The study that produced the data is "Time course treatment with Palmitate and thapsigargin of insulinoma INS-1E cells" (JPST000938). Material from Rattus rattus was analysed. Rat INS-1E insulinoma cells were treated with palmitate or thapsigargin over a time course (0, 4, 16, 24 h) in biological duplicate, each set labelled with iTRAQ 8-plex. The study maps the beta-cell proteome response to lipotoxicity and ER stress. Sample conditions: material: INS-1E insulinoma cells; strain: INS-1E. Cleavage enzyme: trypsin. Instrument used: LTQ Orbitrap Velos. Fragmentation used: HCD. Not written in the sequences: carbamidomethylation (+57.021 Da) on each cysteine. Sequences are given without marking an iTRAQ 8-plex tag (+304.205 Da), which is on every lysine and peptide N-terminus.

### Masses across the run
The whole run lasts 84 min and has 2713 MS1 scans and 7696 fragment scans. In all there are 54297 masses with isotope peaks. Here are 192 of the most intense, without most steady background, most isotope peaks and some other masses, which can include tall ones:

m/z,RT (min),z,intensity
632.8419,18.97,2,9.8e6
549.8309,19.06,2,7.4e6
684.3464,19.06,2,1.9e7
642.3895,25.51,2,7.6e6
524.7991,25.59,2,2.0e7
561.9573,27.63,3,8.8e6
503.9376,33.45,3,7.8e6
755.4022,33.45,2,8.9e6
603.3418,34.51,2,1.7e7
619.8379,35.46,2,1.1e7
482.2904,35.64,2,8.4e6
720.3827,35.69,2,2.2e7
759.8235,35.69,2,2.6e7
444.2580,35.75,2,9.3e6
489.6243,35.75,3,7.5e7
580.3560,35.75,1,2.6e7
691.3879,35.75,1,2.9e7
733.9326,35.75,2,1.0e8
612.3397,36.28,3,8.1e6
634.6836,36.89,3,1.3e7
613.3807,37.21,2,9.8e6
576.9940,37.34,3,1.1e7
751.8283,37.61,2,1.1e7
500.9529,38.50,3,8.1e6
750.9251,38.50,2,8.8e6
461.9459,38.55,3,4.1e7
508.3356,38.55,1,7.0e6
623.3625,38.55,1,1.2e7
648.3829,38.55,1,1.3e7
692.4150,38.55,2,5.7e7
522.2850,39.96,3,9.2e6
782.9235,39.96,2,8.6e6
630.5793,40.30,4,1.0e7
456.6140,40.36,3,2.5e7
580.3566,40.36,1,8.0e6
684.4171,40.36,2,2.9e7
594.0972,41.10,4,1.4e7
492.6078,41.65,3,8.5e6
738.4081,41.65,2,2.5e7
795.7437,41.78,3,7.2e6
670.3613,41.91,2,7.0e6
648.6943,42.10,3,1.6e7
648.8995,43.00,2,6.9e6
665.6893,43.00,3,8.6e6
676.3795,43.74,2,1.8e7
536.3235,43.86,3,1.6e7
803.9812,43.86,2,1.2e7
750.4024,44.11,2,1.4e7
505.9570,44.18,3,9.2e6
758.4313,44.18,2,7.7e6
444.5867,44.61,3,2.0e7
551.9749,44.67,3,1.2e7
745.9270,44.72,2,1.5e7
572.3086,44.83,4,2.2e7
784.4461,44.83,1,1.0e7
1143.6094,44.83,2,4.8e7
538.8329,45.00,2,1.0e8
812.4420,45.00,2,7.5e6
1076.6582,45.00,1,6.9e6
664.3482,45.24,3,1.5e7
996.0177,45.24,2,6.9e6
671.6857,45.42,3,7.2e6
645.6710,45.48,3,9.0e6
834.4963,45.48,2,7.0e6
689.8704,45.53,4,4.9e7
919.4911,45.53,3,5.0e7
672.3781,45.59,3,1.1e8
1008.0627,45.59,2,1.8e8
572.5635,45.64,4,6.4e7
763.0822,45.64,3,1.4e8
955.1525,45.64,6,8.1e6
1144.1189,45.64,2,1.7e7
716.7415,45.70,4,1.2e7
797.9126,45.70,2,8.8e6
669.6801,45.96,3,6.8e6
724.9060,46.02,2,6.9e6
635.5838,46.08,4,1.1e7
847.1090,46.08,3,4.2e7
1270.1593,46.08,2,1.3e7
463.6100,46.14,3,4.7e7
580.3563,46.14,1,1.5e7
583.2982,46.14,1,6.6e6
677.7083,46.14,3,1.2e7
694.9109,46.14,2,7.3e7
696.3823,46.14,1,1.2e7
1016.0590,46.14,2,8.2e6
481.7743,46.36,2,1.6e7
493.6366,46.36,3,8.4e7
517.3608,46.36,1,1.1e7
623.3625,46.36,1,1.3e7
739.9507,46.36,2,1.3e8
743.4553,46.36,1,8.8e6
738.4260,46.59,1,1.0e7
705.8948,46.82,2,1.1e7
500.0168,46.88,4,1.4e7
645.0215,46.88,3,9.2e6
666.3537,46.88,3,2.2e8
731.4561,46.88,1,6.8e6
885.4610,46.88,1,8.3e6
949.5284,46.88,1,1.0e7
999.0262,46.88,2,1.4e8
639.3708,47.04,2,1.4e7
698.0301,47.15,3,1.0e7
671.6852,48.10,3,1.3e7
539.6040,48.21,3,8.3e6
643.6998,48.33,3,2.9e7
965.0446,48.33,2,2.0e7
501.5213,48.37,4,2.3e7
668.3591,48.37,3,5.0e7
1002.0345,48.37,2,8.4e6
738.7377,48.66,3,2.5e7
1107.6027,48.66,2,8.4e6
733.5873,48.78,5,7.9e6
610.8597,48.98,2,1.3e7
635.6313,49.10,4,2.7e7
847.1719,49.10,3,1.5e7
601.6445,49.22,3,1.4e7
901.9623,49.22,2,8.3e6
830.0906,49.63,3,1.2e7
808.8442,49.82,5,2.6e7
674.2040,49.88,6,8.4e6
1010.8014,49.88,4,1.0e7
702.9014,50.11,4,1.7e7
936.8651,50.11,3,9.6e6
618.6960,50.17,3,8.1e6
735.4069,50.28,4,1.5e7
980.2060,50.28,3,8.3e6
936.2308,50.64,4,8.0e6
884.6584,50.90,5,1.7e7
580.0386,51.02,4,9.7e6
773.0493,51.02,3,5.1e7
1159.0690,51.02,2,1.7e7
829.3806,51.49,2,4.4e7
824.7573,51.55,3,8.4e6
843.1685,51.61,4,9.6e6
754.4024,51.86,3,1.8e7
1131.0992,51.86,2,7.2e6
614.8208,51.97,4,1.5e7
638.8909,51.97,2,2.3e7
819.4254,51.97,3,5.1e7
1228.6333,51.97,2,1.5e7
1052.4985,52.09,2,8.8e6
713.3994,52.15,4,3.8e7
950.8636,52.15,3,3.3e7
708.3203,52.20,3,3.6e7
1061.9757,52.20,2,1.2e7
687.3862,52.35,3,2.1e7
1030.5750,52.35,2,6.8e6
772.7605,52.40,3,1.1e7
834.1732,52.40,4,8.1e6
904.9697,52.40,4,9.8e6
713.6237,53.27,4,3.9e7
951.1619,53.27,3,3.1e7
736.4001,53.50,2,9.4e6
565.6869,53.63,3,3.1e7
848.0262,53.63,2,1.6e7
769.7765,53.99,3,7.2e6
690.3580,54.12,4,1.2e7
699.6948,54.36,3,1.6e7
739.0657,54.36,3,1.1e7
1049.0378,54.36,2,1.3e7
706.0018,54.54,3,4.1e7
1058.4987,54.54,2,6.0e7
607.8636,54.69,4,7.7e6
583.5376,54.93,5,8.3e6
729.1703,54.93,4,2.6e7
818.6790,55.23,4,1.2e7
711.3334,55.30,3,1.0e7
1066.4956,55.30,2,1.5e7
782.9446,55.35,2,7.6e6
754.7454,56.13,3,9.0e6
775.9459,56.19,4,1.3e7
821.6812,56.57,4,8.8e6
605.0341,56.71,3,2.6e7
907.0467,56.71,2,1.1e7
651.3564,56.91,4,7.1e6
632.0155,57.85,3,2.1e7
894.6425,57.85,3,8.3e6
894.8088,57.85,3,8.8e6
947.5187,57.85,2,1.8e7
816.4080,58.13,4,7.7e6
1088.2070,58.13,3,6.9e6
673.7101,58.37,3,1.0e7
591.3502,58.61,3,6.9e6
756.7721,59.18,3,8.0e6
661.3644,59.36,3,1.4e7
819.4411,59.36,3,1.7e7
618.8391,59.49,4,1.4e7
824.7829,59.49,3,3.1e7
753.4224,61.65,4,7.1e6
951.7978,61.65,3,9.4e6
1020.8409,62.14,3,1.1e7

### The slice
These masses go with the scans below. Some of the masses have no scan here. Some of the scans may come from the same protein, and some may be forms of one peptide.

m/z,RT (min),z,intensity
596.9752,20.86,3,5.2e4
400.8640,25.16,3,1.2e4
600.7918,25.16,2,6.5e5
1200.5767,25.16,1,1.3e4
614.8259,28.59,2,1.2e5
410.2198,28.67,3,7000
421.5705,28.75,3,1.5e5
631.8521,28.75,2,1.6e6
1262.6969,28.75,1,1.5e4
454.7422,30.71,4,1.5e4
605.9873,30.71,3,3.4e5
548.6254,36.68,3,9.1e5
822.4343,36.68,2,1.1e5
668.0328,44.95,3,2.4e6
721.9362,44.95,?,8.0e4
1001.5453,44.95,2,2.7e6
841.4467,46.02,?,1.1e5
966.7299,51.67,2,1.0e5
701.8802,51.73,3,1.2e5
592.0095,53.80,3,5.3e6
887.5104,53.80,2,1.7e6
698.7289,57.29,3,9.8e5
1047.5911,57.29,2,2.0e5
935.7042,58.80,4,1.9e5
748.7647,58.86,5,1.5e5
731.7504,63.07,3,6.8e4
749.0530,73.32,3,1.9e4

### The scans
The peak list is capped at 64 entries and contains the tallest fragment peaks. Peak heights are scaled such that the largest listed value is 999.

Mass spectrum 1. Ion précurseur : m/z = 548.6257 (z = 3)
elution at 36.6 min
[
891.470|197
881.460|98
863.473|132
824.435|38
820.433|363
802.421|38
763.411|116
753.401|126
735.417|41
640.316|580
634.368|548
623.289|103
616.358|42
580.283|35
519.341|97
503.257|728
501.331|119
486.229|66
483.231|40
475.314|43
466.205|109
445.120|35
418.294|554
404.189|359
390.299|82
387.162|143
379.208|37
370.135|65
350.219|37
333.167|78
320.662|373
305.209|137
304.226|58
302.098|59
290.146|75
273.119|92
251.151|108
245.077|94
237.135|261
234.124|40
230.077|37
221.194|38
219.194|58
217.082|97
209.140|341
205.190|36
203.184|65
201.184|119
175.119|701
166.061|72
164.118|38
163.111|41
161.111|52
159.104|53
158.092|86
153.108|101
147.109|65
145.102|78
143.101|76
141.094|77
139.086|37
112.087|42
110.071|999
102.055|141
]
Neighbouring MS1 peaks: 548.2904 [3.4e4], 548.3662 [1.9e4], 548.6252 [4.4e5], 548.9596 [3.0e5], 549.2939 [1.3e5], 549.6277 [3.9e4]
Hits:
#1 LTDEGAIHVNDR: 99%
Source protein: SEC24 homolog B, COPII coat complex component (Sec24b, A0ABK0LR69, Rattus norvegicus)
Ions assigned:
immonium E 102.055
immonium H 110.071
immonium R-NH3 112.087
y1-NH3+ 158.092
y1+ 175.119
int. HV-CO 209.140
int. TD 217.082
int. ND 230.077
int. HV 237.135
int. DE 245.077
int. IH 251.151
y2-NH3+ 273.119
y2+ 290.146
int. DEG 302.098
whole tag 305.209
y5++ 320.662
int. IHV 350.219
int. GAIH 379.208
y3-NH3+ 387.162
a1+ 390.299
y3+ 404.189
b1+ 418.294
int. HVND 466.205
y4-NH3+ 486.229
b2-H2O+ 501.331
y4+ 503.257
b2+ 519.341
b3-H2O+ 616.358
y5-NH3+ 623.289
b3+ 634.368
y5+ 640.316
a4+ 735.417
y6+ 753.401
b4+ 763.411
b5-H2O+ 802.421
b5+ 820.433
y7+ 824.435
a6+ 863.473
y8+ 881.460
b6+ 891.470

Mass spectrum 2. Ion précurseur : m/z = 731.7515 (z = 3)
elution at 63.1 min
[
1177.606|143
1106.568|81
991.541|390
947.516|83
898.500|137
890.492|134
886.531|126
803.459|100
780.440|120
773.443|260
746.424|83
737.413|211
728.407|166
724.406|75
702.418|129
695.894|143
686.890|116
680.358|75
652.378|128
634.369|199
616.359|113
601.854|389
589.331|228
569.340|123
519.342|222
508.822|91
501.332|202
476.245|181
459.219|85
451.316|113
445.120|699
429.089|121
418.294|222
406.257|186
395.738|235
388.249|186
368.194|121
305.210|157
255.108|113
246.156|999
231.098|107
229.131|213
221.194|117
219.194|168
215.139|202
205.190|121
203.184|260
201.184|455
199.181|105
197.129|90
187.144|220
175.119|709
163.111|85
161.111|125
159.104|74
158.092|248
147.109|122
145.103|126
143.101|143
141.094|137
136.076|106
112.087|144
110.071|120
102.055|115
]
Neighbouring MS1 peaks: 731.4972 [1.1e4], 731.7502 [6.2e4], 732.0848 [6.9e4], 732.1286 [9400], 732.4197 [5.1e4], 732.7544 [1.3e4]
Hits:
#1 TIDRLIADTSTIITEAR: 99%
Source protein: MTCL family member 3 (Mtcl3, A0ABK0L8H3, Rattus norvegicus)
Ions assigned:
immonium E 102.055
immonium R-NH3 112.087
y1-NH3+ 158.092
y1+ 175.119
int. TI-CO 187.144
int. TI-H2O 197.129
int. TI 215.139
y2-NH3+ 229.131
int. TE 231.098
y2+ 246.156
whole tag 305.210
b4++ 395.738
b1+ 406.257
y4-NH3+ 459.219
y4+ 476.245
b2-H2O+ 501.332
b6++ 508.822
b2+ 519.342
y5+ 589.331
b8++ 601.854
b3-H2O+ 616.359
b3+ 634.369
b9++ 652.378
b10-H2O++ 686.890
b10++ 695.894
y6+ 702.418
b11-H2O++ 737.413
b11++ 746.424
b4-NH3+ 773.443
y14++ 780.440
y7+ 803.459
b5-NH3+ 886.531
y8+ 890.492
y9+ 991.541
y10+ 1106.568
y11+ 1177.606

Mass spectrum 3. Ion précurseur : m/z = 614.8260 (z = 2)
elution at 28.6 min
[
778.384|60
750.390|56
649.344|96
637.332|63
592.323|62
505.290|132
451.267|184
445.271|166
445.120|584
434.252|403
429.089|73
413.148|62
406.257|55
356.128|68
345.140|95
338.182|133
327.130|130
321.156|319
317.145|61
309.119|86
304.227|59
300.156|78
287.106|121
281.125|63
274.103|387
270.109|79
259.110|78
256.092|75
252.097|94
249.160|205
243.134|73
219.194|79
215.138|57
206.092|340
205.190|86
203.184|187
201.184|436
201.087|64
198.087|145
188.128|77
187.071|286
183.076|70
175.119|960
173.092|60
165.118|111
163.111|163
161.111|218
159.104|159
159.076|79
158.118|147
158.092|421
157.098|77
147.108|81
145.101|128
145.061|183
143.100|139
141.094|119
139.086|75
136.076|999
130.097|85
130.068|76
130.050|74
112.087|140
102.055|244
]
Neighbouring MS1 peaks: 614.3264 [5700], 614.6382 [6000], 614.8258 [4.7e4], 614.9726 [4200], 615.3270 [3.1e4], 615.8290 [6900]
Hits:
#1 EASGELYR: 99%
Source protein: Kirre like nephrin family adhesion molecule 3 (Kirrel3, A0A8I5ZQV3, Rattus norvegicus)
Ions assigned:
immonium E 102.055
immonium R-NH3 112.087
immonium Y 136.076
y1-NH3+ 158.092
y1+ 175.119
int. SGE-H2O 256.092
int. SGE 274.103
int. GEL 300.156
y2-NH3+ 321.156
y2+ 338.182
int. ASGE 345.140
a1+ 406.257
b1+ 434.252
y3+ 451.267
b2+ 505.290
b3+ 592.323
y5+ 637.332
b4+ 649.344
a5+ 750.390
b5+ 778.384

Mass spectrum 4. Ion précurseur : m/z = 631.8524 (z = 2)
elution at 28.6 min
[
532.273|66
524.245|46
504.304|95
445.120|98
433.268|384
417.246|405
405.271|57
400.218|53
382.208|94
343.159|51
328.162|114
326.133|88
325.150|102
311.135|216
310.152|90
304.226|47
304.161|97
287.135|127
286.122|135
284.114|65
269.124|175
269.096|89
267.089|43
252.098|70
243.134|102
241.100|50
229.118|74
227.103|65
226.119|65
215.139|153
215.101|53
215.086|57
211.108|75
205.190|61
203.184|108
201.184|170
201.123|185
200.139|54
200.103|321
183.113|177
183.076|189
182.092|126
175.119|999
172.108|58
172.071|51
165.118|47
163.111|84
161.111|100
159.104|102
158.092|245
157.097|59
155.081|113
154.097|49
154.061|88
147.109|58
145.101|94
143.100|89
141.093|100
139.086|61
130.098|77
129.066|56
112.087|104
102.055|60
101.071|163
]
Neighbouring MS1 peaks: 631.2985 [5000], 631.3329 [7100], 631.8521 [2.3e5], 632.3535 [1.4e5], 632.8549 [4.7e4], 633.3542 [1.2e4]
Hits:
#1 QAQVDLER: 99%
Source protein: Huntingtin interacting protein 1 (Hip1, A0ABK0LGQ7, Rattus norvegicus)
Ions assigned:
immonium Q 101.071
immonium E 102.055
immonium R-NH3 112.087
y1-NH3+ 158.092
y1+ 175.119
y2-NH3+ 287.135
y2+ 304.161
int. QVD 343.159
y3-NH3+ 400.218
a1+ 405.271
y3+ 417.246
b1+ 433.268
b2+ 504.304
y4+ 532.273

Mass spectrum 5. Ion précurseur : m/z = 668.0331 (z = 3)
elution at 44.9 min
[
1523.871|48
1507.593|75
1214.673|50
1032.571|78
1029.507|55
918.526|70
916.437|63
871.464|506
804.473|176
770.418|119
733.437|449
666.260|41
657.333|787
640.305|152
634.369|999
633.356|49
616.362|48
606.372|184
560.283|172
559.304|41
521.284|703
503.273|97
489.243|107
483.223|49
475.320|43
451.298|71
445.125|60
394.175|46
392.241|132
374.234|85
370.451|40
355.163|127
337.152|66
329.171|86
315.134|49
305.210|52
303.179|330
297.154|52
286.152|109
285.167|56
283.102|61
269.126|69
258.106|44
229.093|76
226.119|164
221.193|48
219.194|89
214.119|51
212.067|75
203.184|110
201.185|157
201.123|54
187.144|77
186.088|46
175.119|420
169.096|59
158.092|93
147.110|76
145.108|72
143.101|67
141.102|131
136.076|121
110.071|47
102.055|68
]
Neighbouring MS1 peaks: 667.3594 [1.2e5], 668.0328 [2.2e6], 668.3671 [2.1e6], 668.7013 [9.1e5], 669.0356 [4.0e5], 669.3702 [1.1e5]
Hits:
#1 SELVANNVTLPAGEQR: 99%
Source protein: Solute carrier family 25 member 3 (Tmpo, A0A8I6AFR4, Rattus norvegicus)
Ions assigned:
immonium E 102.055
int. PA-CO 141.102
y1-NH3+ 158.092
int. PA 169.096
y1+ 175.119
int. AN 186.088
int. VT 201.123
int. NV 214.119
int. PAG 226.119
int. NN 229.093
int. EQ 258.106
y2-H2O+ 285.167
y2-NH3+ 286.152
y2+ 303.179
whole tag 305.210
int. GEQ 315.134
y6++ 329.171
int. PAGE 355.163
b1+ 392.241
int. PAGEQ 483.223
y4+ 489.243
b2-H2O+ 503.273
b2+ 521.284
y5+ 560.283
a3+ 606.372
b3-H2O+ 616.362
b3+ 634.369
y6-NH3+ 640.305
y6+ 657.333
b4+ 733.437
y7+ 770.418
b5+ 804.473
y8+ 871.464
b6+ 918.526
b7+ 1032.571
b9-H2O+ 1214.673

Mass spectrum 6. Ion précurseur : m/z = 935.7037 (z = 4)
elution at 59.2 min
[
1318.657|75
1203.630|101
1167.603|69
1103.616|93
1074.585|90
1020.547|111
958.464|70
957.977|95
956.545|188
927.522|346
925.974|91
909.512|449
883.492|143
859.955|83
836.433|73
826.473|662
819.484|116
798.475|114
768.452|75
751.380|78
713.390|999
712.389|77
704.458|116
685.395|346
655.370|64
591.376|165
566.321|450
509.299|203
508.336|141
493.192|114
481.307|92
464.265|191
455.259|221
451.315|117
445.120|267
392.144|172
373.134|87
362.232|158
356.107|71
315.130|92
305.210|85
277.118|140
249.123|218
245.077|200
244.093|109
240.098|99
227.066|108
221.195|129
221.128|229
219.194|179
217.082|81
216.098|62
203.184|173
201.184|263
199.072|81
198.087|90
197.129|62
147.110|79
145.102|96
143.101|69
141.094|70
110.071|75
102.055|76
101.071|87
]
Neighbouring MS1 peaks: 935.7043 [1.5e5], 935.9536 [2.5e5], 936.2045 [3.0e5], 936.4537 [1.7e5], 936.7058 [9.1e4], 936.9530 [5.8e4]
Hits:
#1 GFGFITFEDEQSVDQAVNM[+15.9949]HFHDIM[+15.9949]GK: 99%
Source protein: DAZ associated protein 1 (Dazap1, A0A8I6ANV1, Rattus norvegicus)
Ions assigned:
immonium Q 101.071
immonium E 102.055
immonium H 110.071
int. QS-H2O 198.087
int. QS 216.098
int. ED-CO 217.082
int. TF-CO 221.128
int. ED-H2O 227.066
int. DQ 244.093
int. ED 245.077
int. TF 249.123
int. FE 277.118
whole tag 305.210
int. DQA 315.130
b1+ 362.232
int. DEQ 373.134
int. FED 392.144
y1+ 451.315
a2+ 481.307
int. TFED 493.192
y2+ 508.336
b2+ 509.299
b3+ 566.321
y3-CH4SO+ 591.376
y3+ 655.370
a4+ 685.395
y4-CH4SO+ 704.458
b4+ 713.390
y4+ 768.452
a5+ 798.475
y5-CH4SO+ 819.484
b5+ 826.473
y5+ 883.492
b6-H2O+ 909.512
b6+ 927.522
y6-CH4SO+ 956.545
y6+ 1020.547
b7+ 1074.585
y7-CH4SO+ 1103.616
y7+ 1167.603
b8+ 1203.630
b9+ 1318.657

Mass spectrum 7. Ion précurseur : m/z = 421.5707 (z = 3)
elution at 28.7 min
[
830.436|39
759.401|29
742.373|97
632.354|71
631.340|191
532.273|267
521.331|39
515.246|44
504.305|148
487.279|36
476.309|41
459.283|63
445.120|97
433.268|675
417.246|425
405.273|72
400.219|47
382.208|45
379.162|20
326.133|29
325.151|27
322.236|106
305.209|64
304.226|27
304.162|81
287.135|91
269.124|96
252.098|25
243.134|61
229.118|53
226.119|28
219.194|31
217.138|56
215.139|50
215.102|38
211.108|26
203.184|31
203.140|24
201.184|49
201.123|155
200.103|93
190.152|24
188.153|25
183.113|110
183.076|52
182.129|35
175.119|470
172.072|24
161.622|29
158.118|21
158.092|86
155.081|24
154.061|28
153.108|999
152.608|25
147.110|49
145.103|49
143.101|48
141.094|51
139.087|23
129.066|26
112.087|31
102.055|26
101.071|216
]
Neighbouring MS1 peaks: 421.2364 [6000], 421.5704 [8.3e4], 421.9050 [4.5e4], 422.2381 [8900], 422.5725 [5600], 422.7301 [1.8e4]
The same neutral mass as scan 4, at another charge and at about the same time. Recurring here: that scan's b1+, b2+, y1+, y2+, y3+ and y4+.
Hits:
#1 QAQVDLER: 99%
Source protein: Huntingtin interacting protein 1 (Hip1, A0ABK0LGQ7, Rattus norvegicus)
Ions assigned:
immonium Q 101.071
immonium E 102.055
immonium R-NH3 112.087
y1-NH3+ 158.092
y1+ 175.119
int. AQ 200.103
int. DL-CO 201.123
int. VD 215.102
int. LE-CO 215.139
int. DL 229.118
int. LE 243.134
y2-NH3+ 287.135
y2+ 304.162
whole tag 305.209
y3-NH3+ 400.219
a1+ 405.273
y3+ 417.246
b1+ 433.268
a2+ 476.309
b2-NH3+ 487.279
b2+ 504.305
y4-NH3+ 515.246
y4+ 532.273
y5+ 631.340
y5+ M+1 632.354
y6-NH3+ 742.373
y6+ 759.401
y7+ 830.436

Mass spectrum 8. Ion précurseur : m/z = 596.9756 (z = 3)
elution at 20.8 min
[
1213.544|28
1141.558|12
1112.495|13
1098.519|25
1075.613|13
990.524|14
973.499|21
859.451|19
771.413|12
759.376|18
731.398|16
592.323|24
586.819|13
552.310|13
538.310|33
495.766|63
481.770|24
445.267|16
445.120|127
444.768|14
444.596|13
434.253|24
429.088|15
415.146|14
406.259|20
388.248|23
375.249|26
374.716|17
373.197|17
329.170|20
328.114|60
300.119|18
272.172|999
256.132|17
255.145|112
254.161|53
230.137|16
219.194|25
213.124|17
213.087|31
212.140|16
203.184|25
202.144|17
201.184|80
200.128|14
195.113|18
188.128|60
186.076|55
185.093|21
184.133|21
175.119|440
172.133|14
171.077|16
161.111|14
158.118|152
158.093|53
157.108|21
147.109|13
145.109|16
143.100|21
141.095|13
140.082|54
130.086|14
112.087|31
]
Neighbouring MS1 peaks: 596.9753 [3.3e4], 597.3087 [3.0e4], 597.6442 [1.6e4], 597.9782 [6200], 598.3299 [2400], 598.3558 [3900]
Hits:
#1 TGERQNLSPDDPR: 99%
Source protein: Cystatin E/M (Cst6, A6HZ42, Rattus norvegicus)
Ions assigned:
immonium R-NH3 112.087
y1-H2O+ 157.108
y1-NH3+ 158.093
y1+ 175.119
int. SP 185.093
int. PD 213.087
y2-H2O+ 254.161
y2-NH3+ 255.145
y2+ 272.172
int. SPD 300.119
int. PDD 328.114
b4++ 374.716
b1+ 406.259
int. SPDD 415.146
b2-H2O+ 445.267
b6++ 495.766
b7++ 552.310
b8-H2O++ 586.819
b3+ 592.323
b4-NH3+ 731.398
b11++ 759.376
b5-NH3+ 859.451
b6-NH3+ 973.499
b6+ 990.524

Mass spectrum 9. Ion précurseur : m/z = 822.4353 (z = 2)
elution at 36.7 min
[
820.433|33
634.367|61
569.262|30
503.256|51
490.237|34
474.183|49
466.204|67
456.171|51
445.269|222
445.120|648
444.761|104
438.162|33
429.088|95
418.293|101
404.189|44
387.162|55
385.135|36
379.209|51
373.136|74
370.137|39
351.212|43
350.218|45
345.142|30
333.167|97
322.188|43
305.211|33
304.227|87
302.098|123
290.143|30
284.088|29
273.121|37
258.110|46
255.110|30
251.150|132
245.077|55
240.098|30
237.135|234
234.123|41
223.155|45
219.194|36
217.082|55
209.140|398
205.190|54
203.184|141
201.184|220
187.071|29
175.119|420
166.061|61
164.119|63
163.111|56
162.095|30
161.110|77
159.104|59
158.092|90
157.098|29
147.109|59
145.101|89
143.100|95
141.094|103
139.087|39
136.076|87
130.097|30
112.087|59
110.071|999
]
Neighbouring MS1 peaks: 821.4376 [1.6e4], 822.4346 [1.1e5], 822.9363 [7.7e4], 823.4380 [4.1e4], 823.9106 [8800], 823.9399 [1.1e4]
The same neutral mass as scan 1, in a different charge state and at about the same time. The peaks in common include that scan's b1+, b3+, b5+, y1+, y2+, y3+ and y4+.
Hits:
#1 LTDEGAIHVNDR: 99%
Source protein: SEC24 homolog B, COPII coat complex component (Sec24b, A0ABK0LR69, Rattus norvegicus)
Ions assigned:
immonium H 110.071
immonium R-NH3 112.087
y1-NH3+ 158.092
y1+ 175.119
int. EGA-H2O 240.098
int. EGA 258.110
y2-NH3+ 273.121
int. DEG-H2O 284.088
y2+ 290.143
int. DEG 302.098
whole tag 305.211
int. AIH 322.188
int. IHV 350.218
int. DEGA 373.136
int. GAIH 379.209
y3-NH3+ 387.162
y3+ 404.189
b1+ 418.293
int. HVND 466.204
y4+ 503.256
b3+ 634.367
b5+ 820.433

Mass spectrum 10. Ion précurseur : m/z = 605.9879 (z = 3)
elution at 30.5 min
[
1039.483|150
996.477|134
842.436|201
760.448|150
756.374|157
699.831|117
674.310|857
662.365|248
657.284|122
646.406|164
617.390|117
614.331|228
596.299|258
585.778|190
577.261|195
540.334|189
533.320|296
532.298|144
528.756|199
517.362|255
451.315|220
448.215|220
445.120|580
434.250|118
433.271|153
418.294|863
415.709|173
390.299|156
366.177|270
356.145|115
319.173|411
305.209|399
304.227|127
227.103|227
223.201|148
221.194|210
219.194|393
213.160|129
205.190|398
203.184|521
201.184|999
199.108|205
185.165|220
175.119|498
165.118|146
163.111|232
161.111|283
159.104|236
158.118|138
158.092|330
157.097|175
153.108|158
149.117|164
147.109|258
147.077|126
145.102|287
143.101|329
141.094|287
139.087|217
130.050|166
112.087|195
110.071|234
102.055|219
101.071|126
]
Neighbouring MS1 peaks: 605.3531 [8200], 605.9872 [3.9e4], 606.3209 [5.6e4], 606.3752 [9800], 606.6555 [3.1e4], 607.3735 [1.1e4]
Hits:
#1 LVENPERPEESGR: 99%
Source protein: AN1-type zinc finger protein 3 (Zfand3, Q5U2M7, Rattus norvegicus)
Ions assigned:
immonium E 102.055
immonium R-NH3 112.087
y1-NH3+ 158.092
y1+ 175.119
whole tag 305.209
y3+ 319.173
int. PEE 356.145
a1+ 390.299
y7++ 415.709
b1+ 418.294
y4+ 448.215
b2+ 517.362
y9++ 528.756
y5+ 577.261
y10++ 585.778
b3+ 646.406
y6-NH3+ 657.284
y6+ 674.310
y12++ 699.831
b4+ 760.448
y9-NH3+ 1039.483

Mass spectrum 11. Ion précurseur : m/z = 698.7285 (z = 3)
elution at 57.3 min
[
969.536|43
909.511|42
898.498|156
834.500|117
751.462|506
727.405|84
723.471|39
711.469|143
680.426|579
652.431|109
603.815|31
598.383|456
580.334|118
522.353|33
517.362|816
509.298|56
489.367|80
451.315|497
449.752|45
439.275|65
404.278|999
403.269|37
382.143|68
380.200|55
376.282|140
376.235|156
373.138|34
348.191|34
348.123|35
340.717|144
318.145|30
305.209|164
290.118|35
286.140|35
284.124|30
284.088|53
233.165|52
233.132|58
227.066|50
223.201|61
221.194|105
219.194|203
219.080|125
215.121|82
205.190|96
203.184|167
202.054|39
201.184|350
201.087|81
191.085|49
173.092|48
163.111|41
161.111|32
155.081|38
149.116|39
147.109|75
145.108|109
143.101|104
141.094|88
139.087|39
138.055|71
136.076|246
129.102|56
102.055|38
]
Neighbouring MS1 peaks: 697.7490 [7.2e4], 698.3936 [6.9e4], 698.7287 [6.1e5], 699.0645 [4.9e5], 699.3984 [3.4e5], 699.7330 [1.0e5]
Hits:
#1 VIYAM[+15.9949]AEDGLLFK: 99%
Source protein: High affinity cationic amino acid transporter 1 (Slc7a1, P30823, Rattus norvegicus)
Ions assigned:
immonium E 102.055
immonium Y 136.076
int. AE-CO 173.092
int. AM[+15.9949]-CO 191.085
int. AE 201.087
int. AM[+15.9949] 219.080
int. DGL 286.140
int. AM[+15.9949]A 290.118
whole tag 305.209
int. M[+15.9949]AE 348.123
int. IYA 348.191
int. AEDG 373.138
a1+ 376.282
int. YAM[+15.9949] 382.143
b1+ 404.278
y1+ 451.315
a2+ 489.367
b2+ 517.362
y2+ 598.383
a3+ 652.431
b3+ 680.426
y3+ 711.469
a4+ 723.471
b4+ 751.462
b5-CH4SO+ 834.500
b5+ 898.498
b6+ 969.536

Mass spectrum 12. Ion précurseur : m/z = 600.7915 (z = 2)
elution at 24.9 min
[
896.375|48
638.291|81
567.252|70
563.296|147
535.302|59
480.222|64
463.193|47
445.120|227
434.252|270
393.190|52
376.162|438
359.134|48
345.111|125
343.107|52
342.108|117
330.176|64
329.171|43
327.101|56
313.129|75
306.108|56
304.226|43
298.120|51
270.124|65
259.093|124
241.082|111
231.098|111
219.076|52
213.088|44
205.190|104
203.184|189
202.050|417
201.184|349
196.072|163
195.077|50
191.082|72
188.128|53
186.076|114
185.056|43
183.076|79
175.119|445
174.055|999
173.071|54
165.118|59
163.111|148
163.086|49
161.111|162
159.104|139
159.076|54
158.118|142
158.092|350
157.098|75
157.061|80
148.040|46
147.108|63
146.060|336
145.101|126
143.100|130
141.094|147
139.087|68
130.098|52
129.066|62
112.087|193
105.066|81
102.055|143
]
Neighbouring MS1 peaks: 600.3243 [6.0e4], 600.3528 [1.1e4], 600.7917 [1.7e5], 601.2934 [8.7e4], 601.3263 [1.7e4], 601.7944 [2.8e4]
Hits:
#1 EEASSW[+31.9898]R: 90%
Source protein: Eukaryotic translation initiation factor 3 subunit A (Eif3a, Q1JU68, Rattus norvegicus)
Ions assigned:
immonium E 102.055
immonium R-NH3 112.087
y1-NH3+ 158.092
y1+ 175.119
y2-NH3+ 376.162
y2+ 393.190
b1+ 434.252
y3-NH3+ 463.193
y3+ 480.222
a2+ 535.302
b2+ 563.296
y4+ 567.252
y5+ 638.291

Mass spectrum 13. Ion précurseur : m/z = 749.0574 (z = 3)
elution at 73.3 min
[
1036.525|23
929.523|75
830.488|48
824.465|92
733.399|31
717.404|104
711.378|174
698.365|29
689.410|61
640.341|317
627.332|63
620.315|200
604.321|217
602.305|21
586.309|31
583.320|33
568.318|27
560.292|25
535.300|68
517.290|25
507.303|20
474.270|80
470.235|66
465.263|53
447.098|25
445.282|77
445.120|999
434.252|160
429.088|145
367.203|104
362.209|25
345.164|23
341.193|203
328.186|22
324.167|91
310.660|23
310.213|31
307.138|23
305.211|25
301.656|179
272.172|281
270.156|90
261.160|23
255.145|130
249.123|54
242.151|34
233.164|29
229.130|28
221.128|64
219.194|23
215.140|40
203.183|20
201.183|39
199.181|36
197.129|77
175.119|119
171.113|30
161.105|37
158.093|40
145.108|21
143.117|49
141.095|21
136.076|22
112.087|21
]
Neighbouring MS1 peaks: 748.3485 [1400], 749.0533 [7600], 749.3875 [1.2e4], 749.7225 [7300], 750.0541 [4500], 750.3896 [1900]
Hits: unknown

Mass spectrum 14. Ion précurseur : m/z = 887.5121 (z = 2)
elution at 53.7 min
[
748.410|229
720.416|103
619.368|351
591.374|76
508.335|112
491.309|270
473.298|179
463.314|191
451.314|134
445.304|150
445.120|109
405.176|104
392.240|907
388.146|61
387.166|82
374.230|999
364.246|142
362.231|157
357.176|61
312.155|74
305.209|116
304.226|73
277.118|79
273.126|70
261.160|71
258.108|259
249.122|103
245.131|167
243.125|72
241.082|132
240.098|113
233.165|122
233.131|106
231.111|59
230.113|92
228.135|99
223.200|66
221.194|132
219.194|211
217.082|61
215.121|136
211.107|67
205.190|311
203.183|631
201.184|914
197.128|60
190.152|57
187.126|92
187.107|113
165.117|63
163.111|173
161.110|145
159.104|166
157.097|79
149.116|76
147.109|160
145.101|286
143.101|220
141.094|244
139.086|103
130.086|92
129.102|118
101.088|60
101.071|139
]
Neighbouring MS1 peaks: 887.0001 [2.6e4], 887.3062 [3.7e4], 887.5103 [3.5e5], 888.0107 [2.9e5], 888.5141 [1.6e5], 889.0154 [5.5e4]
Hits:
#1 SVQEFLTDVK: 99%
Source protein: Tyrosine-protein kinase BAZ1B (Baz1b, A6J0E2, Rattus norvegicus)
Ions assigned:
immonium Q 101.071
whole tag 305.209
int. VQE 357.176
a1+ 364.246
int. QEF-H2O 387.166
b1+ 392.240
int. QEF 405.176
y1+ 451.314
a2+ 463.314
b2-H2O+ 473.298
b2+ 491.309
a3+ 591.374
b3+ 619.368
a4+ 720.416
b4+ 748.410

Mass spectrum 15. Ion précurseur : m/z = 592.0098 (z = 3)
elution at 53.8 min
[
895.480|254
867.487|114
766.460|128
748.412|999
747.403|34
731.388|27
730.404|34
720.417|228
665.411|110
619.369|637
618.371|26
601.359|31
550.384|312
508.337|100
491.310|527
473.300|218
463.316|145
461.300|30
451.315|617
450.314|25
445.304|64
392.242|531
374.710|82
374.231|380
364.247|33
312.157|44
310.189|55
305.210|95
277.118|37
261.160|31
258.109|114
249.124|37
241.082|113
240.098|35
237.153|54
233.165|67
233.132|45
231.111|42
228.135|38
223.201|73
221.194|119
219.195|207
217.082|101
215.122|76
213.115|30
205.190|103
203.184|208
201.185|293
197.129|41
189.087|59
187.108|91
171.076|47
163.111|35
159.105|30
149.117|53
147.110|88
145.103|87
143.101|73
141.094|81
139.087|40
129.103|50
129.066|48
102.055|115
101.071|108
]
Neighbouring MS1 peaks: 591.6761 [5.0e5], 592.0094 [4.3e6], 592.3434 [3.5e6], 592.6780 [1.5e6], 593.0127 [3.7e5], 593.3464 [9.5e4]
Same neutral mass as scan 14, at another charge and at about the same time. The peaks in common include scan 14's b1+, b2+, b3+, b4+ and y1+.
Hits:
#1 SVQEFLTDVK: 99%
Source protein: Tyrosine-protein kinase BAZ1B (Baz1b, A6J0E2, Rattus norvegicus)
Ions assigned:
immonium Q 101.071
immonium E 102.055
int. TD-CO 189.087
int. TD 217.082
int. VQ 228.135
int. FL-CO 233.165
int. QE-H2O 240.098
int. EF-CO 249.124
int. QE 258.109
int. FL 261.160
int. EF 277.118
whole tag 305.210
a1+ 364.247
b1+ 392.242
y1+ 451.315
a2+ 463.316
b2-H2O+ 473.300
b2+ 491.310
y2+ 550.384
b3-H2O+ 601.359
b3+ 619.369
y3+ 665.411
a4+ 720.417
b4-H2O+ 730.404
b4-NH3+ 731.388
b4+ 748.412
y4+ 766.460
a5+ 867.487
b5+ 895.480

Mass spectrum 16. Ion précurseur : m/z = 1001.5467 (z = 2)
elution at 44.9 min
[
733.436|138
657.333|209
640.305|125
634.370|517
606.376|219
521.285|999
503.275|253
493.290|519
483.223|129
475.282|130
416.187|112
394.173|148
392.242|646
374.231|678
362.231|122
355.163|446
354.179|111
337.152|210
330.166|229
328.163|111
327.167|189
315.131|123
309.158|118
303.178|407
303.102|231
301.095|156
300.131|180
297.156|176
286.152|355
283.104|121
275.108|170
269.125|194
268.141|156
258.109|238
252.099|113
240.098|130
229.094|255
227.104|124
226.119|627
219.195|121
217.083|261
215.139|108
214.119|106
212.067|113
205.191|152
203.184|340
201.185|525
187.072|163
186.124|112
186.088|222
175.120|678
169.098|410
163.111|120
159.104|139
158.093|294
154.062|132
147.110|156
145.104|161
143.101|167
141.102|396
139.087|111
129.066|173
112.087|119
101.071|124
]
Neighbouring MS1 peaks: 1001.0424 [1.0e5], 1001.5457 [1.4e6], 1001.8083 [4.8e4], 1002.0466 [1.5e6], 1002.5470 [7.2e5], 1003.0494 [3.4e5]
Same neutral mass as scan 5, at another charge and at about the same time. Recurring here: scan 5's b1+, b2+, b3+, b4+, y1+, y2+ and y6+.
Hits:
#1 SELVANNVTLPAGEQR: 90%
Source protein: Solute carrier family 25 member 3 (Tmpo, A0A8I6AFR4, Rattus norvegicus)
Ions assigned:
immonium Q 101.071
immonium R-NH3 112.087
y1-NH3+ 158.093
y1+ 175.120
int. PAG 226.119
int. AGE-H2O 240.098
int. AGE 258.109
y2-NH3+ 286.152
int. ANN 300.131
y2+ 303.178
int. GEQ 315.131
int. NNV 328.163
int. PAGE 355.163
b1+ 392.242
int. PAGEQ 483.223
a2+ 493.290
b2-H2O+ 503.275
b2+ 521.285
a3+ 606.376
b3+ 634.370
y6-NH3+ 640.305
y6+ 657.333
b4+ 733.436

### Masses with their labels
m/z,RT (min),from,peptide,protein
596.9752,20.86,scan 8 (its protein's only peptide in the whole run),TGERQNLSPDDPR,Cst6 (rests on one peptide)
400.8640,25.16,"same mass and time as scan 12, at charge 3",EEASSW[+31.9898]R,Eif3a
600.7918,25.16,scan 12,EEASSW[+31.9898]R,Eif3a
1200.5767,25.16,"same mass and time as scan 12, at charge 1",EEASSW[+31.9898]R,Eif3a
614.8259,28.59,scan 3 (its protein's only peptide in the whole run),EASGELYR,Kirrel3 (rests on one peptide)
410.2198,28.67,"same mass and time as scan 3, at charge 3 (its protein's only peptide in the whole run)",EASGELYR,Kirrel3 (rests on one peptide)
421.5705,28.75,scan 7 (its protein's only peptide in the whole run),QAQVDLER,Hip1 (rests on one peptide)
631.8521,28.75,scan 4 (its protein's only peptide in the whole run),QAQVDLER,Hip1 (rests on one peptide)
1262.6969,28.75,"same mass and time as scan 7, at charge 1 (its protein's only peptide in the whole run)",QAQVDLER,Hip1 (rests on one peptide)
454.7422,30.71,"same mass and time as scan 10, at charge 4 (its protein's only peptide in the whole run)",LVENPERPEESGR,Zfand3 (rests on one peptide)
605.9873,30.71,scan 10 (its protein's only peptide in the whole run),LVENPERPEESGR,Zfand3 (rests on one peptide)
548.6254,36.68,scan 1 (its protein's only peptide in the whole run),LTDEGAIHVNDR,Sec24b (rests on one peptide)
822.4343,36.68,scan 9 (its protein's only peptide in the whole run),LTDEGAIHVNDR,Sec24b (rests on one peptide)
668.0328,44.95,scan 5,SELVANNVTLPAGEQR,Tmpo
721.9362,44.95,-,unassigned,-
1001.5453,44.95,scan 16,SELVANNVTLPAGEQR,Tmpo
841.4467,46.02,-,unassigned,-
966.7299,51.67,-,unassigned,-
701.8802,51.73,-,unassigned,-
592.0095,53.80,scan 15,SVQEFLTDVK,Baz1b
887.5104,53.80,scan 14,SVQEFLTDVK,Baz1b
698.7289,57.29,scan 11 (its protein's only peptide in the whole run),VIYAM[+15.9949]AEDGLLFK,Slc7a1 (rests on one peptide)
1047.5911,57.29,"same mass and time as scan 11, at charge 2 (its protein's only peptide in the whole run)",VIYAM[+15.9949]AEDGLLFK,Slc7a1 (rests on one peptide)
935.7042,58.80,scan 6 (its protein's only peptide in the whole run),GFGFITFEDEQSVDQAVNM[+15.9949]HFHDIM[+15.9949]GK,Dazap1 (rests on one peptide)
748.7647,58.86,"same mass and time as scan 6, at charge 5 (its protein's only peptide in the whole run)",GFGFITFEDEQSVDQAVNM[+15.9949]HFHDIM[+15.9949]GK,Dazap1 (rests on one peptide)
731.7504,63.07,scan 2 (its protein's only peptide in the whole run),TIDRLIADTSTIITEAR,Mtcl3 (rests on one peptide)
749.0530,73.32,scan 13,unassigned,-